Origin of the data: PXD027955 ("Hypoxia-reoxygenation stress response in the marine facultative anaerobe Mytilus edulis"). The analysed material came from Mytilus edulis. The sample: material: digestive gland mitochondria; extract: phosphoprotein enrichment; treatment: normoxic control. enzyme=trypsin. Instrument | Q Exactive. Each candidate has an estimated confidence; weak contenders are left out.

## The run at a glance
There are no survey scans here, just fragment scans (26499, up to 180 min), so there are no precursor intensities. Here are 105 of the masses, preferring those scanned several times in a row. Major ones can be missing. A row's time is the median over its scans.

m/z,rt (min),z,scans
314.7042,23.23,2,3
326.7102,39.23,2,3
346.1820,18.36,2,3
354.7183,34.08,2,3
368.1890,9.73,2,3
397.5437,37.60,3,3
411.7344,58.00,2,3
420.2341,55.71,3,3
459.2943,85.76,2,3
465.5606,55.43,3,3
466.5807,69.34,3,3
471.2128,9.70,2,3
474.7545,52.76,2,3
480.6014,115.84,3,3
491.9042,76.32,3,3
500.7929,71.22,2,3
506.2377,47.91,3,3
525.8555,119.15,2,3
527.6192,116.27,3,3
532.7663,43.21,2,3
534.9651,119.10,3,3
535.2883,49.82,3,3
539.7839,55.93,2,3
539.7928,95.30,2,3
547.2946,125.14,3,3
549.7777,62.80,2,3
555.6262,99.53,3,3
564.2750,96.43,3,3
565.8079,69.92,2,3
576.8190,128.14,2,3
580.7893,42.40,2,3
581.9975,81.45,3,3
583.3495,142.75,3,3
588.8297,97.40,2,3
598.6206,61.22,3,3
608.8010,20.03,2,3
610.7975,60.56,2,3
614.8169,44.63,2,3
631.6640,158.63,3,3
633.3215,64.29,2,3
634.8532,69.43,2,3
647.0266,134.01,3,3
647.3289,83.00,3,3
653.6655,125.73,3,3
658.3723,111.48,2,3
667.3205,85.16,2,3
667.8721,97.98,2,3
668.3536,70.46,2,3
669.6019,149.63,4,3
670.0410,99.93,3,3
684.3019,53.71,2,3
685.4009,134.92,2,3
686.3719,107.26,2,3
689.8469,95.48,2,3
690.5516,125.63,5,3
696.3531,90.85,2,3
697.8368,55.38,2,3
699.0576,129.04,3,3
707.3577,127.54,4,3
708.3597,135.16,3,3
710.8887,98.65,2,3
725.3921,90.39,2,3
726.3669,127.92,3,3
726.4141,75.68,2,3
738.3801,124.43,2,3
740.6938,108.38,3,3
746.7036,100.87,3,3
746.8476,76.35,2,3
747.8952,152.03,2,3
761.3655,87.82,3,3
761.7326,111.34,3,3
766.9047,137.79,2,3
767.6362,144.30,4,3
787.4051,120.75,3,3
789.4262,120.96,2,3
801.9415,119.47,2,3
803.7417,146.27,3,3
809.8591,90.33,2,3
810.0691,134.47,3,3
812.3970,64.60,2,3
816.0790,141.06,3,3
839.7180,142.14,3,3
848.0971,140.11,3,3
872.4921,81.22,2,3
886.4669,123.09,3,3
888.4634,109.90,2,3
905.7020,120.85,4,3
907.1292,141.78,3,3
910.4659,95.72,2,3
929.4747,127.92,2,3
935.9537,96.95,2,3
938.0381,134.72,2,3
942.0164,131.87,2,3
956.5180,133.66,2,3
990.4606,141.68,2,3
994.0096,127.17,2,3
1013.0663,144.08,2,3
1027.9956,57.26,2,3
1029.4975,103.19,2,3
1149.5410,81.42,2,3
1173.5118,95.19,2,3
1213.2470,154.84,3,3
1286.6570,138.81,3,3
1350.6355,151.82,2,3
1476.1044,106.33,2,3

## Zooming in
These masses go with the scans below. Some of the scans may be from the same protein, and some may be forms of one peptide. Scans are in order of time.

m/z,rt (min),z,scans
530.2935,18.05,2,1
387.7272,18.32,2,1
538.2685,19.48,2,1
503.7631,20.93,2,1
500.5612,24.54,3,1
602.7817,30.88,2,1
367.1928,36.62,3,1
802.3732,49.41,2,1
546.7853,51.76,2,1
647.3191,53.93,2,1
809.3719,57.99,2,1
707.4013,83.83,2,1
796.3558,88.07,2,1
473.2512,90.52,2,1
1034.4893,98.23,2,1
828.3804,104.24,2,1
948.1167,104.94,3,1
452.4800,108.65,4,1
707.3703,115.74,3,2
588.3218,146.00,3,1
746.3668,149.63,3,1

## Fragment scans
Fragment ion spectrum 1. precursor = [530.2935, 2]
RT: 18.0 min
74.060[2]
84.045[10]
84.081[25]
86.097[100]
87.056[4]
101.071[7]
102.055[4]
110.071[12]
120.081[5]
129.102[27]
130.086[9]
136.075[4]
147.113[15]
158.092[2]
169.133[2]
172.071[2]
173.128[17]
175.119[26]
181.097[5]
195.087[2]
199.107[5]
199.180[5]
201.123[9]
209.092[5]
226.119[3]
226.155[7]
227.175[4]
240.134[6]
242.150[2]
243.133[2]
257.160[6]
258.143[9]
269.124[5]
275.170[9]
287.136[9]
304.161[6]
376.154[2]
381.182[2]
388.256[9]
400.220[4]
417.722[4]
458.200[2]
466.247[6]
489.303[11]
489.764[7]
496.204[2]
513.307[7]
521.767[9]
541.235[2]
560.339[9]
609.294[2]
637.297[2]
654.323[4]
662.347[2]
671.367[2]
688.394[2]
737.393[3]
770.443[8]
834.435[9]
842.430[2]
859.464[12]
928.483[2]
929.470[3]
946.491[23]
ID: ISGNQATIQK
How sure: high
Peak labels: y1 +K at 147.113; y2 +Q at 275.170; y3 +I at 388.256; y4 +T at 489.303; y5 +A at 560.339; y6 +Q at 688.394; y8 +GN at 859.464; y9 +S at 946.491; b2 +IS at 201.123; b3 +G at 258.143; y1-H2O at 129.102; y1-NH3 at 130.086; y2-H2O at 257.160; y6-NH3 at 671.367; y8-NH3 at 842.430; y9-H2O at 928.483; y9-NH3 at 929.470; b3-H2O at 240.134; b7-H2O at 654.323; a2 at 173.128; internal-GN at 172.071; internal-IQ at 242.150; imm(T) at 74.060; imm(Q-NH3) at 84.045; imm(K-NH3) at 84.081; imm(L/I) at 86.097; imm(N) at 87.056; imm(Q) at 101.071

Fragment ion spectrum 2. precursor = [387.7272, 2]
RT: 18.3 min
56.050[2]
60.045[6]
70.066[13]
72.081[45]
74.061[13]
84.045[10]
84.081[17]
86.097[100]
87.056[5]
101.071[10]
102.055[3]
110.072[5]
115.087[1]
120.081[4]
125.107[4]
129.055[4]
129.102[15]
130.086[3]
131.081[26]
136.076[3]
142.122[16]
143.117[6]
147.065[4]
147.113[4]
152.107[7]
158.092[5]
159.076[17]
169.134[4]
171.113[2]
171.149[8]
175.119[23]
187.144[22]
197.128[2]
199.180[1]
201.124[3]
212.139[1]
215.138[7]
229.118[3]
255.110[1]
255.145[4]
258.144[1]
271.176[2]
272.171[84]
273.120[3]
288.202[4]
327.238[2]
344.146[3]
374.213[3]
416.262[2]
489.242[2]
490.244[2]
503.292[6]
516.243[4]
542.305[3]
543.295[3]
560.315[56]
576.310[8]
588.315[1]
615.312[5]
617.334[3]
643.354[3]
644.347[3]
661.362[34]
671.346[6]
ID: LTGSQLR
How sure: high
Peak labels: y1 +R at 175.119; y2 +L at 288.202; y3 +Q at 416.262; y4 +S at 503.292; y5 +G at 560.315; y6 +T at 661.362; b2 +LT at 215.138; y1-NH3 at 158.092; y2-NH3 at 271.176; y5-H2O at 542.305; y6-H2O at 643.354; b2-H2O at 197.128; a2 at 187.144; internal-TG-CO at 131.081; internal-TG at 159.076; internal-GSQ-H2O at 255.110; internal-GSQ at 273.120; imm(S) at 60.045; imm(T) at 74.061; imm(Q-NH3) at 84.045; imm(L/I) at 86.097; imm(Q) at 101.071

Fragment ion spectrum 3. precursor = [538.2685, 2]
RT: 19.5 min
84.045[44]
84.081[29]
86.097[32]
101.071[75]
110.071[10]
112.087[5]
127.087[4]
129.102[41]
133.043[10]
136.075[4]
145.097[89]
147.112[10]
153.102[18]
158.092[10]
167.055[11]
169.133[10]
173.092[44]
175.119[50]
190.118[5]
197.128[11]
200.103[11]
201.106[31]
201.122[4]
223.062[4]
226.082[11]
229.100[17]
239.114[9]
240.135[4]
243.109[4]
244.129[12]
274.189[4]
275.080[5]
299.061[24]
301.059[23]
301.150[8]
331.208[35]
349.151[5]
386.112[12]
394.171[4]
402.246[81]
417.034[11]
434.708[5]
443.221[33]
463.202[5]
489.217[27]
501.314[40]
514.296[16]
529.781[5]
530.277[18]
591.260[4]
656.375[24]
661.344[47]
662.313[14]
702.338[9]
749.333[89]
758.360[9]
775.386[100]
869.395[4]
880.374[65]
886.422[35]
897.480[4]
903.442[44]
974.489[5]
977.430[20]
ID: TAQNC(+57.02)VAGVR
How sure: high
Peak labels: y1 +R at 175.119; y2 +V at 274.189; y3 +G at 331.208; y4 +A at 402.246; y5 +V at 501.314; y6 +C(+57.02) at 661.344; y7 +N at 775.386; y8 +Q at 903.442; y9 +A at 974.489; b2 +TA at 173.092; b3 +Q at 301.150; y1-NH3 at 158.092; y7-NH3 at 758.360; y8-NH3 at 886.422; a2 at 145.097; internal-AQ at 200.103; internal-QN at 243.109; internal-NC(+57.02) at 275.080; imm(Q-NH3) at 84.045; imm(Q) at 101.071; imm(R-NH3) at 112.087; imm(C(cam)) at 133.043

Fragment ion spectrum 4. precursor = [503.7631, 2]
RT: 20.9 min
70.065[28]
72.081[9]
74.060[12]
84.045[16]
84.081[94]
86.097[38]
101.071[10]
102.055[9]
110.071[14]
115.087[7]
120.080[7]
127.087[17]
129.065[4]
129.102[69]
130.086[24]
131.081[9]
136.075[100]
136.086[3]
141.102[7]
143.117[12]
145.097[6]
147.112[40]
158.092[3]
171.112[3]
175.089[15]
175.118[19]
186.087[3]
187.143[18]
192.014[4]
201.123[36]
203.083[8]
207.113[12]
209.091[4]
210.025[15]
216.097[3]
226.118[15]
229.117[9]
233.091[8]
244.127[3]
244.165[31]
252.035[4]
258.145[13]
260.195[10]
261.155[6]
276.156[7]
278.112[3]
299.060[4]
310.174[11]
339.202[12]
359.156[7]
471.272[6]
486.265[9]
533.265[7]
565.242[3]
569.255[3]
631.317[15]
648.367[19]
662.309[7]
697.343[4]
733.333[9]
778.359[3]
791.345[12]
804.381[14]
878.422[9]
ID: KDDPQLYK
How sure: high
Peak labels: y1 +K at 147.112; y2 +Y at 310.174; y5 +PQL at 648.367; y7 +DD at 878.422; b2 +KD at 244.127; b3 +D at 359.156; b6 +PQL at 697.343; y1-H2O at 129.102; y1-NH3 at 130.086; b2-H2O at 226.118; internal-PQL at 339.202; imm(P) at 70.065; imm(Q-NH3) at 84.045; imm(K-NH3) at 84.081; imm(L/I) at 86.097; imm(Q) at 101.071; imm(Y) at 136.075

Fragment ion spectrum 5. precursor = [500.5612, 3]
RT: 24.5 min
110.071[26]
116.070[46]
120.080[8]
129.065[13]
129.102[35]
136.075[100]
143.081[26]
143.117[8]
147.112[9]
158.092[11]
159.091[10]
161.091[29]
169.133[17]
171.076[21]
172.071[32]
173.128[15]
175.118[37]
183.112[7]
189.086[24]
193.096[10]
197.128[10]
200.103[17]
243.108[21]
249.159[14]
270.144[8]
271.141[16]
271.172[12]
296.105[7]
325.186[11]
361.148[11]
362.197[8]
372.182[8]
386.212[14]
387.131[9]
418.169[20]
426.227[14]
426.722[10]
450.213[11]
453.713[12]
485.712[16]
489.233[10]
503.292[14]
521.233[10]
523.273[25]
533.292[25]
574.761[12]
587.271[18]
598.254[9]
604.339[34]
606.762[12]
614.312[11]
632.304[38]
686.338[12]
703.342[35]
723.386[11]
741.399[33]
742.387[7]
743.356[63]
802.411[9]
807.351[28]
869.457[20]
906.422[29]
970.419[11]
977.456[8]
ID: STVGNAYGYHQM(+15.99)R
How sure: high
Peak labels: y1 +R at 175.118; y3 +QM(+15.99) at 450.213; y4 +H at 587.271; y6 +GY at 807.351; y7 +Y at 970.419; y7 2+ at 485.712; y8 2+ +A at 521.233; y10 2+ +GN at 606.762; b2 +ST at 189.086; y1-NH3 at 158.092; y3-CH4SO at 386.212; y4-CH4SO at 523.273; y5-CH4SO at 686.338; y6-CH4SO at 743.356; y7-CH4SO at 906.422; y7-CH4SO 2+ at 453.713; y8-CH4SO at 977.456; y8-CH4SO 2+ at 489.233; y10-CH4SO 2+ at 574.761; y10-NH3 2+ at 598.254; b2-H2O at 171.076; b3-H2O at 270.144; a2 at 161.091; internal-GNA at 243.108; internal-VGN at 271.141; imm(H) at 110.071; imm(Y) at 136.075
Another precursor seems to contribute: AGAVAPC(+57.02)EVK/2 at m/z 501.26, with b2 at 129.065; y1 at 147.112; b3 at 200.103; y5 at 632.304; y6 at 703.342; y7 at 802.411

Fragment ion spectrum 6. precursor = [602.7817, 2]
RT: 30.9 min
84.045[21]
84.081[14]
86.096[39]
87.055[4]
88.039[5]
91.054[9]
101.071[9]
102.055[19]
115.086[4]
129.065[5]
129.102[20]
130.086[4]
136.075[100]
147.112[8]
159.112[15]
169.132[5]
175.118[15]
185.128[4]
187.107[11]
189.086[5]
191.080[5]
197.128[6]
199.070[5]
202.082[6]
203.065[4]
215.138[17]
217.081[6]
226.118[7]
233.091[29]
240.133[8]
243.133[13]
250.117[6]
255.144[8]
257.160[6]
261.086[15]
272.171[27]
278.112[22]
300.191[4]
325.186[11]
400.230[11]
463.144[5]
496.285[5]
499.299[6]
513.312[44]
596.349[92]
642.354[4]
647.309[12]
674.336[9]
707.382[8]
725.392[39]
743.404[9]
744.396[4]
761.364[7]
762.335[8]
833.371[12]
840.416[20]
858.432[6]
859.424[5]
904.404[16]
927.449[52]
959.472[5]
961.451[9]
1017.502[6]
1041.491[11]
ID: YNSDEPVQPR
How sure: high
Peak labels: y1 +R at 175.118; y2 +P at 272.171; y3 +Q at 400.230; y4 +V at 499.299; y5 +P at 596.349; y6 +E at 725.392; y7 +D at 840.416; y8 +S at 927.449; y9 +N at 1041.491; b2 +YN at 278.112; y2-NH3 at 255.144; y6-H2O at 707.382; b2-NH3 at 261.086; b4-NH3 at 463.144; a2 at 250.117; internal-PV-CO at 169.132; internal-PV at 197.128; internal-NS at 202.082; internal-SD at 203.065; internal-QP at 226.118; internal-PVQ at 325.186; imm(E-H2O) at 84.045; imm(N) at 87.055; imm(D) at 88.039; imm(Q) at 101.071; imm(E) at 102.055; imm(Y) at 136.075

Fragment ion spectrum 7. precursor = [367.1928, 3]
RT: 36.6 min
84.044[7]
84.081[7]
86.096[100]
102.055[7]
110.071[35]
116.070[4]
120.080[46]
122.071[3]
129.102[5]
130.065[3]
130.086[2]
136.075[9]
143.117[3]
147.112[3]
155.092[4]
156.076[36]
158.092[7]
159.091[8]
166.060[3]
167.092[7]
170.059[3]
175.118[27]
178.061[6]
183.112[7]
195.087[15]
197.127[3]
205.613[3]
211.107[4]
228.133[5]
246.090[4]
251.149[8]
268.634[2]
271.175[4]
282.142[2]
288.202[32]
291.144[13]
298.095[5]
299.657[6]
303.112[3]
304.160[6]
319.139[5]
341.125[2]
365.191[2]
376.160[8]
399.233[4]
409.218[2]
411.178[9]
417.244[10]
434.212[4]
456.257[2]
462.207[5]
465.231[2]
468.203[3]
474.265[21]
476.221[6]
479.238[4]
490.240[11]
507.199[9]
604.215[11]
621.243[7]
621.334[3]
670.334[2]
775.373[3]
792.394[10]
ID: IGHGNFGEIR
How sure: high
Peak labels: y1 +R at 175.118; y2 +I at 288.202; y3 +E at 417.244; y4 +G at 474.265; y5 +F at 621.334; y7 +GN at 792.394; y8 2+ +H at 465.231; b4 at 365.191; b5 +N at 479.238; y1-NH3 at 158.092; y2-NH3 at 271.175; y3-H2O at 399.233; y4-H2O at 456.257; y7-NH3 at 775.373; b5-NH3 at 462.207; a2 at 143.117; internal-GH-CO at 167.092; internal-GH at 195.087; internal-GNF at 319.139; internal-GNFG at 376.160; imm(E-H2O) at 84.044; imm(L/I) at 86.096; imm(E) at 102.055; imm(H) at 110.071; imm(F) at 120.080

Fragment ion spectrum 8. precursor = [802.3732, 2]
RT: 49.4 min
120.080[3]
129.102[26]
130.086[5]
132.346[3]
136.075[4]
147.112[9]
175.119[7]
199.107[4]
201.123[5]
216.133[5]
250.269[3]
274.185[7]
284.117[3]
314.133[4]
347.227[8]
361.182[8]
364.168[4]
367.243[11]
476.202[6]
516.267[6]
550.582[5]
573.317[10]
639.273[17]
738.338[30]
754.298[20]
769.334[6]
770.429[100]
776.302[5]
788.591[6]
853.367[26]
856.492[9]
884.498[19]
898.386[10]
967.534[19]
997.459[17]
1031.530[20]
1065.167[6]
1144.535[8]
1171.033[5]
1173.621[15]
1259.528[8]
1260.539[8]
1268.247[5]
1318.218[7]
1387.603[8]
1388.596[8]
ID: SKQDFVENYSETR with an M+1 precursor
How sure: fairly high
Peak labels: y1 +R at 175.119; y6 at 769.334; y7 +E at 898.386; y8 +V at 997.459; y9 +F at 1144.535; y11 +QD at 1387.603; b2 +SK at 216.133; b2-NH3 at 199.107; imm(F) at 120.080; imm(Y) at 136.075; y11 iso1 at 1388.596

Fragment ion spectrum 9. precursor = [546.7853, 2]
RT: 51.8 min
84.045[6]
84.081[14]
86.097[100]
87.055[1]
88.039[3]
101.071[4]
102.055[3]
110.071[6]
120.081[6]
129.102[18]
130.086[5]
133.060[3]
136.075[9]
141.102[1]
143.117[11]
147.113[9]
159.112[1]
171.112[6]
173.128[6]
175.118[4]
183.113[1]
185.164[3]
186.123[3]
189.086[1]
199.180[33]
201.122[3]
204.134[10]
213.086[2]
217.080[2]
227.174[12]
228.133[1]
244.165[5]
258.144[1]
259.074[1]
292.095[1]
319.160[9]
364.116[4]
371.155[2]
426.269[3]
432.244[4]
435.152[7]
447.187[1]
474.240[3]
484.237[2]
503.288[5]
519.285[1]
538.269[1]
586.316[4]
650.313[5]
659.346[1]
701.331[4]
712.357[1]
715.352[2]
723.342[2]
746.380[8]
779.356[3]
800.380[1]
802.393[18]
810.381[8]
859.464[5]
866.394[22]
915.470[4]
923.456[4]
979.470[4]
ID: ILSEM(+15.99)AIDGK
How sure: high
Peak labels: y1 +K at 147.113; y2 +G at 204.134; y3 +D at 319.160; y4 +I at 432.244; y5 +A at 503.288; y6 +M(+15.99) at 650.313; y7 +E at 779.356; y8 +S at 866.394; y9 +L at 979.470; b2 +IL at 227.174; y1-H2O at 129.102; y1-NH3 at 130.086; y2-H2O at 186.123; y6-CH4SO at 586.316; y8-CH4SO at 802.393; y9-CH4SO at 915.470; a2 at 199.180; precursor-NH3 2+ at 538.269; internal-LS-CO at 173.128; internal-LS-H2O at 183.113; internal-SE-CO at 189.086; internal-LS at 201.122; internal-SE at 217.080; internal-SEM(+15.99) at 364.116; internal-SEM(+15.99)A at 435.152; internal-M(+15.99)AID at 447.187; imm(E-H2O) at 84.045; imm(K-NH3) at 84.081; imm(L/I) at 86.097; imm(D) at 88.039; imm(E) at 102.055

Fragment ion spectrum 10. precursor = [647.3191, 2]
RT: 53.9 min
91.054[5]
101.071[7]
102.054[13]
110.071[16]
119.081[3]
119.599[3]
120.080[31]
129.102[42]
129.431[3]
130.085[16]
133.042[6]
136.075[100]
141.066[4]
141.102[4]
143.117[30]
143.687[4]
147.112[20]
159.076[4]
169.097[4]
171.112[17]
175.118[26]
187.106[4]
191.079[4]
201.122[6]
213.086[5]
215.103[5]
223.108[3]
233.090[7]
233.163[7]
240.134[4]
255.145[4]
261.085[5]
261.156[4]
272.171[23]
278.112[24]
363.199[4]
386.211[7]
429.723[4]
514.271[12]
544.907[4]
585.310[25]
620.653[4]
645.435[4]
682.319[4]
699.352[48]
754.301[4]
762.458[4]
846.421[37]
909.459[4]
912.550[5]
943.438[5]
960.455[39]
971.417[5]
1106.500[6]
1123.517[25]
ID: AVYNFNAQNPR
How sure: high
Peak labels: y1 +R at 175.118; y2 +P at 272.171; y3 +N at 386.211; y4 +Q at 514.271; y5 +A at 585.310; y6 +N at 699.352; y7 +F at 846.421; y8 +N at 960.455; y9 +Y at 1123.517; b2 +AV at 171.112; y2-NH3 at 255.145; y6-NH3 at 682.319; y8-NH3 at 943.438; y9-NH3 at 1106.500; a2 at 143.117; internal-YN at 278.112; imm(Q) at 101.071; imm(F) at 120.080; imm(Y) at 136.075

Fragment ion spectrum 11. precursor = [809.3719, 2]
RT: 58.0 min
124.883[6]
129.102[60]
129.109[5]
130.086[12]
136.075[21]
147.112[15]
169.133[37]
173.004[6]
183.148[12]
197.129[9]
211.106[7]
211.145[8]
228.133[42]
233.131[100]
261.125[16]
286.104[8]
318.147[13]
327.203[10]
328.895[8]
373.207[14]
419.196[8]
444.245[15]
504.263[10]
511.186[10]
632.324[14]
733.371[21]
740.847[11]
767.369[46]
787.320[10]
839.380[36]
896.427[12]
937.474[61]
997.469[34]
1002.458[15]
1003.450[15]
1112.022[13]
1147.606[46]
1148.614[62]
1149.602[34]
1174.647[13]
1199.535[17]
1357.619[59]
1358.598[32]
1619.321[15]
ID: M(+15.99)IGTSDTYTQEDIK
How sure: high
Peak labels: y1 +K at 147.112; y4 +EDI at 504.263; y5 +Q at 632.324; y6 +T at 733.371; y7 +Y at 896.427; y8 +T at 997.469; y10 +SD at 1199.535; y12 +GT at 1357.619; b2 +M(+15.99)I at 261.125; b3 +G at 318.147; b4 +T at 419.196; y1-H2O at 129.102; y1-NH3 at 130.086; b2-CH4SO at 197.129; a2 at 233.131; imm(Y) at 136.075

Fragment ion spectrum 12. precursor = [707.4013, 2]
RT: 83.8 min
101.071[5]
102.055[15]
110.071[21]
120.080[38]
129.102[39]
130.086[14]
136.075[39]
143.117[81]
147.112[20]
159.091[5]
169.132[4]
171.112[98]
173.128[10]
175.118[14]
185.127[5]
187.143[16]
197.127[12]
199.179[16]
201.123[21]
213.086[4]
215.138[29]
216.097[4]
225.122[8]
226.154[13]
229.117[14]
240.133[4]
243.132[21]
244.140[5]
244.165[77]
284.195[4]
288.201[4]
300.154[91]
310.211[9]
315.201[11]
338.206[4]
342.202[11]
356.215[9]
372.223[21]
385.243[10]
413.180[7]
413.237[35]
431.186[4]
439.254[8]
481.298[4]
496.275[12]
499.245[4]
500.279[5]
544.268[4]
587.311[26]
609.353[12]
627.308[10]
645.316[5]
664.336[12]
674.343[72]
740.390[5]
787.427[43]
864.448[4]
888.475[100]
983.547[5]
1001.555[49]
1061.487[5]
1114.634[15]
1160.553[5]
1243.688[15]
ID: AVELLTLSSQGAPK
How sure: high
Peak labels: y1 +K at 147.112; y2 +P at 244.165; y3 +A at 315.201; y4 +G at 372.223; y5 +Q at 500.279; y6 +S at 587.311; y7 +S at 674.343; y8 +L at 787.427; y9 +T at 888.475; y10 +L at 1001.555; y11 +L at 1114.634; y12 +E at 1243.688; b2 +AV at 171.112; b3 +E at 300.154; b4 +L at 413.237; y1-H2O at 129.102; y1-NH3 at 130.086; y2-H2O at 226.154; y10-H2O at 983.547; b6-H2O at 609.353; a2 at 143.117; a4 at 385.243; internal-LS-CO at 173.128; internal-LT-CO at 187.143; internal-LT-H2O at 197.127; internal-LS at 201.123; internal-LT at 215.138; internal-SQ at 216.097; internal-EL-H2O at 225.122; internal-VE at 229.117; internal-EL at 243.132; internal-ELL-H2O at 338.206; internal-VEL at 342.202; internal-ELL at 356.215; imm(Q) at 101.071; imm(E) at 102.055

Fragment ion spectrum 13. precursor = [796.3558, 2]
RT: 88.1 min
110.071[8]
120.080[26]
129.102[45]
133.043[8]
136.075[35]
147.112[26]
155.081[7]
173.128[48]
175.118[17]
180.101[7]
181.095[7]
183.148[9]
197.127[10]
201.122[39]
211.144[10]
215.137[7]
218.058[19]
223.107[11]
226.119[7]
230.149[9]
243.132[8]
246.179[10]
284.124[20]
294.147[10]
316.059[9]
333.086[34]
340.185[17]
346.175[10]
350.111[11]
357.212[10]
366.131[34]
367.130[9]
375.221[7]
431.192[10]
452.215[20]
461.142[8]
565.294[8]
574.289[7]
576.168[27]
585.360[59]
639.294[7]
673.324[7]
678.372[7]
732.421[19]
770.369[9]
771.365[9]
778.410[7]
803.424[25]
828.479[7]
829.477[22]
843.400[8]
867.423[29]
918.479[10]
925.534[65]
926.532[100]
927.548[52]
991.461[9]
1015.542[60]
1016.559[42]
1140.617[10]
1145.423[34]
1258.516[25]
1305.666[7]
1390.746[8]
ID: C(+57.02)GDQDPGEFPLEVK with an M+1 precursor
How sure: high
Peak labels: y1 +K at 147.112; y2 +V at 246.179; y3 +E at 375.221; y5 +PL at 585.360; y6 +F at 732.421; y8 +GE at 918.479; y9 +P at 1015.542; b2 +C(+57.02)G at 218.058; b3 +D at 333.086; b4 +Q at 461.142; b5 +D at 576.168; y1-H2O at 129.102; y3-H2O at 357.212; a1 at 133.043; internal-PGE at 284.124; internal-PLE at 340.185; internal-PGEF at 431.192; imm(F) at 120.080

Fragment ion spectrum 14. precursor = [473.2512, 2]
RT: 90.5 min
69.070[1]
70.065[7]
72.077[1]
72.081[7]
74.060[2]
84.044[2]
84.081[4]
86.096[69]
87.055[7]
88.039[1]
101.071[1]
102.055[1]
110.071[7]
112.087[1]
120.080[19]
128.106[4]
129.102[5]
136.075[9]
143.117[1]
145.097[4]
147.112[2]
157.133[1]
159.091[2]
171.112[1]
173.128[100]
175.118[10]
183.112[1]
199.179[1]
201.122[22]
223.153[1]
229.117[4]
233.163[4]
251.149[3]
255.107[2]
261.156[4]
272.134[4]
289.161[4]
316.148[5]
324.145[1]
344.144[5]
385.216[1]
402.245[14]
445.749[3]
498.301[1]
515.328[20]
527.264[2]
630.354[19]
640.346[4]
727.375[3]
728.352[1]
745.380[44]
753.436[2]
ID: SLDDLLNR
How sure: high
Peak labels: y1 +R at 175.118; y2 +N at 289.161; y3 +L at 402.245; y4 +L at 515.328; y5 +D at 630.354; y6 +D at 745.380; b2 +SL at 201.122; b3 +D at 316.148; y2-NH3 at 272.134; y3-NH3 at 385.216; y4-NH3 at 498.301; y6-H2O at 727.375; y6-NH3 at 728.352; b2-H2O at 183.112; a2 at 173.128; internal-LD at 229.117; internal-LDD at 344.144; imm(L/I) at 86.096; imm(N) at 87.055; imm(D) at 88.039; imm(R-NH3) at 112.087

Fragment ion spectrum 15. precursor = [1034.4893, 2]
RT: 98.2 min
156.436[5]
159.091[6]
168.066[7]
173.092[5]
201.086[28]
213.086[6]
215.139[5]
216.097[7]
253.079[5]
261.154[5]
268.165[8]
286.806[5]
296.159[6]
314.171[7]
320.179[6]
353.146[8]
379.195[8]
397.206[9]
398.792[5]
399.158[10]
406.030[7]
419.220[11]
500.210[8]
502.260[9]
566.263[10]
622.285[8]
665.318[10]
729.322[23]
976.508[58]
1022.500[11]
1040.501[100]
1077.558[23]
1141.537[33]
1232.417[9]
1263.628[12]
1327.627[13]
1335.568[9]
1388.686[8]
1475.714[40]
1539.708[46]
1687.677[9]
ID: EAITNPDWTPTLYM(+15.99)GTGGK
How sure: high
Peak labels: y3 +GGK at 261.154; y5 +GT at 419.220; y6 +M(+15.99) at 566.263; y7 +Y at 729.322; y10 +PTL at 1040.501; y11 +T at 1141.537; y12 +W at 1327.627; y14 +PD at 1539.708; b2 +EA at 201.086; b3 +I at 314.171; y6-CH4SO at 502.260; y7-CH4SO at 665.318; y10-CH4SO at 976.508; y10-H2O at 1022.500; y11-CH4SO at 1077.558; y12-CH4SO at 1263.628; y14-CH4SO at 1475.714; b3-H2O at 296.159; b4-H2O at 397.206; a2 at 173.092; internal-PD at 213.086; internal-IT at 215.139; internal-TN at 216.097; internal-PDWT at 500.210; internal-PTLYM(+15.99) at 622.285; imm(W) at 159.091

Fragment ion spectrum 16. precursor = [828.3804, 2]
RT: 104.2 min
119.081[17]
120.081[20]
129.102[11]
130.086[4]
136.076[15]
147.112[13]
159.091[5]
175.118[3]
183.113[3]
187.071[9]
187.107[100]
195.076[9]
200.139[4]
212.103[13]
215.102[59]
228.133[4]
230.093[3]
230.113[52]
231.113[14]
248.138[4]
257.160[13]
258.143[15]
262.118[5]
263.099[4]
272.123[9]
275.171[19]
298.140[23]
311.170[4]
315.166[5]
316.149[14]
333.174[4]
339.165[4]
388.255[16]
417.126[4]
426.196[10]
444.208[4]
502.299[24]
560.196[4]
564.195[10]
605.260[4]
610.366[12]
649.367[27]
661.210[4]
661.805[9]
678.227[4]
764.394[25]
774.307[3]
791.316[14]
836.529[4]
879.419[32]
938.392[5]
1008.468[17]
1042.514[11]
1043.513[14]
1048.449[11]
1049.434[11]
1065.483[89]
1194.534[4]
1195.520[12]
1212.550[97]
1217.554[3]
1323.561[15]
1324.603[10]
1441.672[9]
ID: DVTQFGEDDFNLQK
How sure: high
Peak labels: y1 +K at 147.112; y2 +Q at 275.171; y3 +L at 388.255; y4 +N at 502.299; y5 +F at 649.367; y6 +D at 764.394; y7 +D at 879.419; y8 +E at 1008.468; y9 +G at 1065.483; y10 +F at 1212.550; b2 +DV at 215.102; b3 +T at 316.149; b4 +Q at 444.208; y1-H2O at 129.102; y1-NH3 at 130.086; y2-H2O at 257.160; y2-NH3 at 258.143; y9-NH3 at 1048.449; y10-H2O at 1194.534; y10-NH3 at 1195.520; y11-H2O 2+ at 661.805; b3-H2O at 298.140; b4-H2O at 426.196; a2 at 187.107; internal-GE at 187.071; internal-NL-CO at 200.139; internal-TQ-H2O at 212.103; internal-NL at 228.133; internal-TQ at 230.113; internal-FN at 262.118; internal-GEDD at 417.126; imm(F) at 120.081

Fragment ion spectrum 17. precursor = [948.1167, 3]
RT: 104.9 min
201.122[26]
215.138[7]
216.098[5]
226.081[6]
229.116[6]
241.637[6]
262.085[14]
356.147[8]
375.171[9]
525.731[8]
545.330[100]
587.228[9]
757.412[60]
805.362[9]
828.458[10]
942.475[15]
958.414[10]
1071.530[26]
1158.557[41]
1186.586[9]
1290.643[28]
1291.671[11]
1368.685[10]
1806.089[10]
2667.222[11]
ID: DIENDAVLM(+15.99)NAGASGPISENAPDPSTLK
How sure: fairly high
Peak labels: y5 at 545.330; y7 +PD at 757.412; y8 +A at 828.458; y9 +N at 942.475; y10 +E at 1071.530; y11 +S at 1158.557; y13 +PI at 1368.685; b2 +DI at 229.116; b5 +END at 587.228; a2 at 201.122; internal-TL at 215.138; internal-GAS at 216.098; internal-M(+15.99)N at 262.085; internal-LM(+15.99)N at 375.171

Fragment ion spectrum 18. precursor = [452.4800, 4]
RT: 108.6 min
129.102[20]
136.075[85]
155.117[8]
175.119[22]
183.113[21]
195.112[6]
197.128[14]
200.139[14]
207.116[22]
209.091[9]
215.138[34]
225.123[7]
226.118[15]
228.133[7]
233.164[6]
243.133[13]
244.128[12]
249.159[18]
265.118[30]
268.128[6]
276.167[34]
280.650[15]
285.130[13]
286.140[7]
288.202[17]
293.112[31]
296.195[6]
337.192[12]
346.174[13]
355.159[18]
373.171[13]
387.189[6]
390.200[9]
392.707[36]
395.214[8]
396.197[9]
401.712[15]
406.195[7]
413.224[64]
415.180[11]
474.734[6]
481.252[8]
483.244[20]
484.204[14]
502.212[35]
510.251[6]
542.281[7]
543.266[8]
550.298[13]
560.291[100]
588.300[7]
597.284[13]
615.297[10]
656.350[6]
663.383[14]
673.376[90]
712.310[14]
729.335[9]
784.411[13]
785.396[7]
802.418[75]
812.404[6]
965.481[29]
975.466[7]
ID: DKEELNLYELFHTR
How sure: high
Peak labels: y1 +R at 175.119; y2 +T at 276.167; y3 +H at 413.224; y3 2+ at 207.116; y4 +F at 560.291; y4 2+ at 280.650; y5 +L at 673.376; y5 2+ at 337.192; y6 +E at 802.418; y6 2+ at 401.712; y7 +Y at 965.481; y7 2+ at 483.244; b2 +DK at 244.128; b3 +E at 373.171; b4 +E at 502.212; b5 +L at 615.297; b6 +N at 729.335; y3-H2O at 395.214; y3-NH3 at 396.197; y4-H2O at 542.281; y4-NH3 at 543.266; y5-NH3 at 656.350; y6-H2O at 784.411; y6-NH3 at 785.396; y6-H2O 2+ at 392.707; y7-NH3 2+ at 474.734; y9-NH3 2+ at 588.300; b2-H2O at 226.118; b3-H2O at 355.159; b4-H2O at 484.204; b5-H2O at 597.284; b6-NH3 at 712.310; internal-LN-CO at 200.139; internal-EL-CO at 215.138; internal-EL-H2O at 225.123; internal-LN at 228.133; internal-EL at 243.133; internal-YE-CO at 265.118; internal-YE at 293.112; internal-KEE at 387.189; internal-ELF at 390.200; internal-LYE at 406.195; imm(Y) at 136.075

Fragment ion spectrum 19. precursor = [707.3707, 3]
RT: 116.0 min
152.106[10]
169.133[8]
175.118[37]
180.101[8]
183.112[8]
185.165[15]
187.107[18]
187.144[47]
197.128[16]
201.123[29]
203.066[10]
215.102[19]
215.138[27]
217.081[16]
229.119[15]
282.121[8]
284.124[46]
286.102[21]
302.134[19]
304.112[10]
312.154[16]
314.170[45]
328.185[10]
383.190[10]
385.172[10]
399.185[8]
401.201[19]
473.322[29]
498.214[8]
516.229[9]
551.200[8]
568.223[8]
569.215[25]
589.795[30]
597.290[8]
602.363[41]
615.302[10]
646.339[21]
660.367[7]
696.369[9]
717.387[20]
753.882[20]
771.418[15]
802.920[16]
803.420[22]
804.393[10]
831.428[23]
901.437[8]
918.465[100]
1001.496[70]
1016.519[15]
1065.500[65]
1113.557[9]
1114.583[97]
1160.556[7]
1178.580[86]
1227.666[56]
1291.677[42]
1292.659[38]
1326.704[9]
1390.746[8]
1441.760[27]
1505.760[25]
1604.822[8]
ID: LTDSVVDVILM(+15.99)SNDEGLKR
How sure: high
Peak labels: y1 +R at 175.118; y4 +GLK at 473.322; y5 +E at 602.363; y6 +D at 717.387; y7 +N at 831.428; y8 +S at 918.465; y9 +M(+15.99) at 1065.500; y10 +L at 1178.580; y10 2+ at 589.795; y11 +I at 1291.677; y11 2+ at 646.339; y12 +V at 1390.746; y13 +D at 1505.760; y14 +V at 1604.822; y14 2+ at 802.920; b2 +LT at 215.138; y8-NH3 at 901.437; y9-CH4SO at 1001.496; y10-CH4SO at 1114.583; y10-H2O at 1160.556; y11-CH4SO at 1227.666; y13-CH4SO at 1441.760; b2-H2O at 197.128; b3-H2O at 312.154; b4-H2O at 399.185; a2 at 187.144; internal-SV at 187.107; internal-DS at 203.066; internal-VD at 215.102; internal-TD at 217.081; internal-DSV-H2O at 284.124; internal-TDS-H2O at 286.102; internal-DSV at 302.134; internal-TDS at 304.112; internal-VVD at 314.170; internal-DVI at 328.185; internal-DSVV at 401.201; y14 2+ iso1 at 803.420

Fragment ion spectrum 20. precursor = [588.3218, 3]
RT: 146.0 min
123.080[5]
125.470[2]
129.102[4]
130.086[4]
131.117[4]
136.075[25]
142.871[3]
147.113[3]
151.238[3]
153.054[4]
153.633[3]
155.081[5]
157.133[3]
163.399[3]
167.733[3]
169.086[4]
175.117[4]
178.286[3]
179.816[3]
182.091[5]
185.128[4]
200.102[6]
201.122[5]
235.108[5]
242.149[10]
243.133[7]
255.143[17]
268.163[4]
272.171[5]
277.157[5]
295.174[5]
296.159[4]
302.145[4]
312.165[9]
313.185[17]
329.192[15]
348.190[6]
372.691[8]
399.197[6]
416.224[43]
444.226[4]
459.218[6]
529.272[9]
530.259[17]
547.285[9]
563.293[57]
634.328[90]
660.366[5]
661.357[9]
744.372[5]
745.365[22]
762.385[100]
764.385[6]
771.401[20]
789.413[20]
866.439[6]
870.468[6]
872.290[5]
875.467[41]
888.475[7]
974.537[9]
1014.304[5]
ID: QAIYALEVLQAFSGPR
How sure: high
Peak labels: y1 +R at 175.117; y2 +P at 272.171; y3 +G at 329.192; y4 +S at 416.224; y5 +F at 563.293; y6 +A at 634.328; y7 +Q at 762.385; y8 +L at 875.467; y9 +V at 974.537; b2 +QA at 200.102; b3 +I at 313.185; b5 +YA at 547.285; b6 +L at 660.366; b7 +E at 789.413; b8 +V at 888.475; y2-NH3 at 255.143; y3-NH3 at 312.165; y4-NH3 at 399.197; y7-H2O at 744.372; y7-NH3 at 745.365; y7-H2O 2+ at 372.691; b2-H2O at 182.091; b3-H2O at 295.174; b3-NH3 at 296.159; b4-NH3 at 459.218; b5-H2O at 529.272; b5-NH3 at 530.259; b7-H2O at 771.401; b8-H2O at 870.468; internal-GP at 155.081; internal-AI-CO at 157.133; internal-AI at 185.128; internal-YA at 235.108; internal-LQ at 242.149; internal-LE at 243.133; internal-AIY at 348.190; imm(Y) at 136.075

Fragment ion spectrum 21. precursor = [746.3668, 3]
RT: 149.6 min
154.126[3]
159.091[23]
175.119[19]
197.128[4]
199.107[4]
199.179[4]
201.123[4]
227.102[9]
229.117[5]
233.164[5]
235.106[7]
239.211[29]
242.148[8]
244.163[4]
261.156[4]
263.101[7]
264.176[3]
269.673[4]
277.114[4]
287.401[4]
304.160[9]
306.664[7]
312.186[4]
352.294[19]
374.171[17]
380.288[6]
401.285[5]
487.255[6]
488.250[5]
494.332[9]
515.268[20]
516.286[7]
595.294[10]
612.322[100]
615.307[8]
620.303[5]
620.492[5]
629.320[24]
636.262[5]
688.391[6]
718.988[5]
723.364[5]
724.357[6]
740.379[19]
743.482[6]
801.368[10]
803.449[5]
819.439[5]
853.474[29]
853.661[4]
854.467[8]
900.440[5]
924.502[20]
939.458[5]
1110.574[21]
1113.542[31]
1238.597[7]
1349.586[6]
ID: FDYSPEFLQWALQPPGWR
How sure: fairly high
Peak labels: y1 +R at 175.119; y4 +PGW at 515.268; y5 +P at 612.322; y5 2+ at 306.664; y6 +Q at 740.379; y7 +L at 853.474; y8 +A at 924.502; y9 +W at 1110.574; b2 +FD at 263.101; y5-NH3 at 595.294; y6-NH3 at 723.364; a2 at 235.106; internal-PE-CO at 199.107; internal-PE at 227.102; internal-FL-CO at 233.164; internal-LQ at 242.148; internal-FL at 261.156; internal-EF at 277.114; internal-PEF at 374.171; internal-PEFL at 487.255; internal-PEFLQ at 615.307; imm(W) at 159.091

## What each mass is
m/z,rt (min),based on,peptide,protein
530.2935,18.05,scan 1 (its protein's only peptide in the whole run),ISGNQATIQK,ARHGAP12_27 (A0A8S3Q1K5) (rests on one peptide)
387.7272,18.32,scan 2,LTGSQLR,FAD dependent oxidoreductase domain-containing protein (A0A8S3QAD1)
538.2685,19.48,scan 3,TAQNC(+57.02)VAGVR,SH3 domain-containing protein (A0A8S3T9U4)
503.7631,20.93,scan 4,KDDPQLYK,Metalloendopeptidase (A0A8S3V6F3)
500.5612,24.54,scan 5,STVGNAYGYHQM(+15.99)R,Uncharacterized protein (A0A8S3RGU2)
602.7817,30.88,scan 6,YNSDEPVQPR,Protein YIF1 (A0A8S3REC8)
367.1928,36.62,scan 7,IGHGNFGEIR,non-specific serine/threonine protein kinase (A0A8S3Q2D1)
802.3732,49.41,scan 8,SKQDFVENYSETR with an M+1 precursor,ARHGAP5 (A0A8S3RMI4)
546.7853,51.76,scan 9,ILSEM(+15.99)AIDGK,FAD dependent oxidoreductase domain-containing protein (A0A8S3QAD1)
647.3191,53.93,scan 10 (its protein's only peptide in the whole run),AVYNFNAQNPR,SORBS1 (A0A8S3PW91) (rests on one peptide)
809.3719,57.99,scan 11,M(+15.99)IGTSDTYTQEDIK,ARHGAP5 (A0A8S3RMI4)
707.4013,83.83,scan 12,AVELLTLSSQGAPK,Glycylpeptide N-tetradecanoyltransferase (A0A8S3PP09)
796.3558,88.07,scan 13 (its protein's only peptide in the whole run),C(+57.02)GDQDPGEFPLEVK with an M+1 precursor,GPSM2 (A0A8S3QCM1) (rests on one peptide)
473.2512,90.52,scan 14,SLDDLLNR,SH3 domain-containing protein (A0A8S3T9U4)
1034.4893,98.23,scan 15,EAITNPDWTPTLYM(+15.99)GTGGK,FAD dependent oxidoreductase domain-containing protein (A0A8S3QAD1)
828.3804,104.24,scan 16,DVTQFGEDDFNLQK,Metalloendopeptidase (A0A8S3V6F3)
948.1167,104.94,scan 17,DIENDAVLM(+15.99)NAGASGPISENAPDPSTLK,Glycylpeptide N-tetradecanoyltransferase (A0A8S3PP09)
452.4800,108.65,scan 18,DKEELNLYELFHTR,Metalloendopeptidase (A0A8S3V6F3)
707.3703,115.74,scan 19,LTDSVVDVILM(+15.99)SNDEGLKR,Metalloendopeptidase (A0A8S3V6F3)
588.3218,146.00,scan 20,QAIYALEVLQAFSGPR,Uncharacterized protein (A0A8S3RGU2)
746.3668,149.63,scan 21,FDYSPEFLQWALQPPGWR,Glycylpeptide N-tetradecanoyltransferase (A0A8S3PP09)

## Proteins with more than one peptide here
- Scans 2, 9 and 15: 3 peptides of FAD dependent oxidoreductase domain-containing protein (MEDL_7710, A0A8S3QAD1). These scans cover residues 326-332, 564-573 and 586-604 of its 615 residues.
- Scans 3 and 14: 2 peptides of SH3 domain-containing protein (MEDL_40552, A0A8S3T9U4). These scans cover residues 174-183 and 462-469 of its 882 residues.
- Scans 4, 16, 18 and 19: 4 peptides of Metalloendopeptidase (MEDL_64420, A0A8S3V6F3). These scans cover residues 22-29, 91-104, 144-162 and 203-216 of its 623 residues.
- Scans 5 and 20: 2 peptides of Uncharacterized protein (MEDL_22038, A0A8S3RGU2). These scans cover residues 302-317 and 354-366 of its 473 residues.
- Scans 8 and 11: 2 peptides of ARHGAP5 (MEDL_21869, A0A8S3RMI4). These scans cover residues 392-404 and 509-522 of its 1408 residues.
- Scans 12, 17 and 21: 3 peptides of Glycylpeptide N-tetradecanoyltransferase (MEDL_43, A0A8S3PP09). These scans cover residues 115-142, 149-162 and 249-266 of its 554 residues.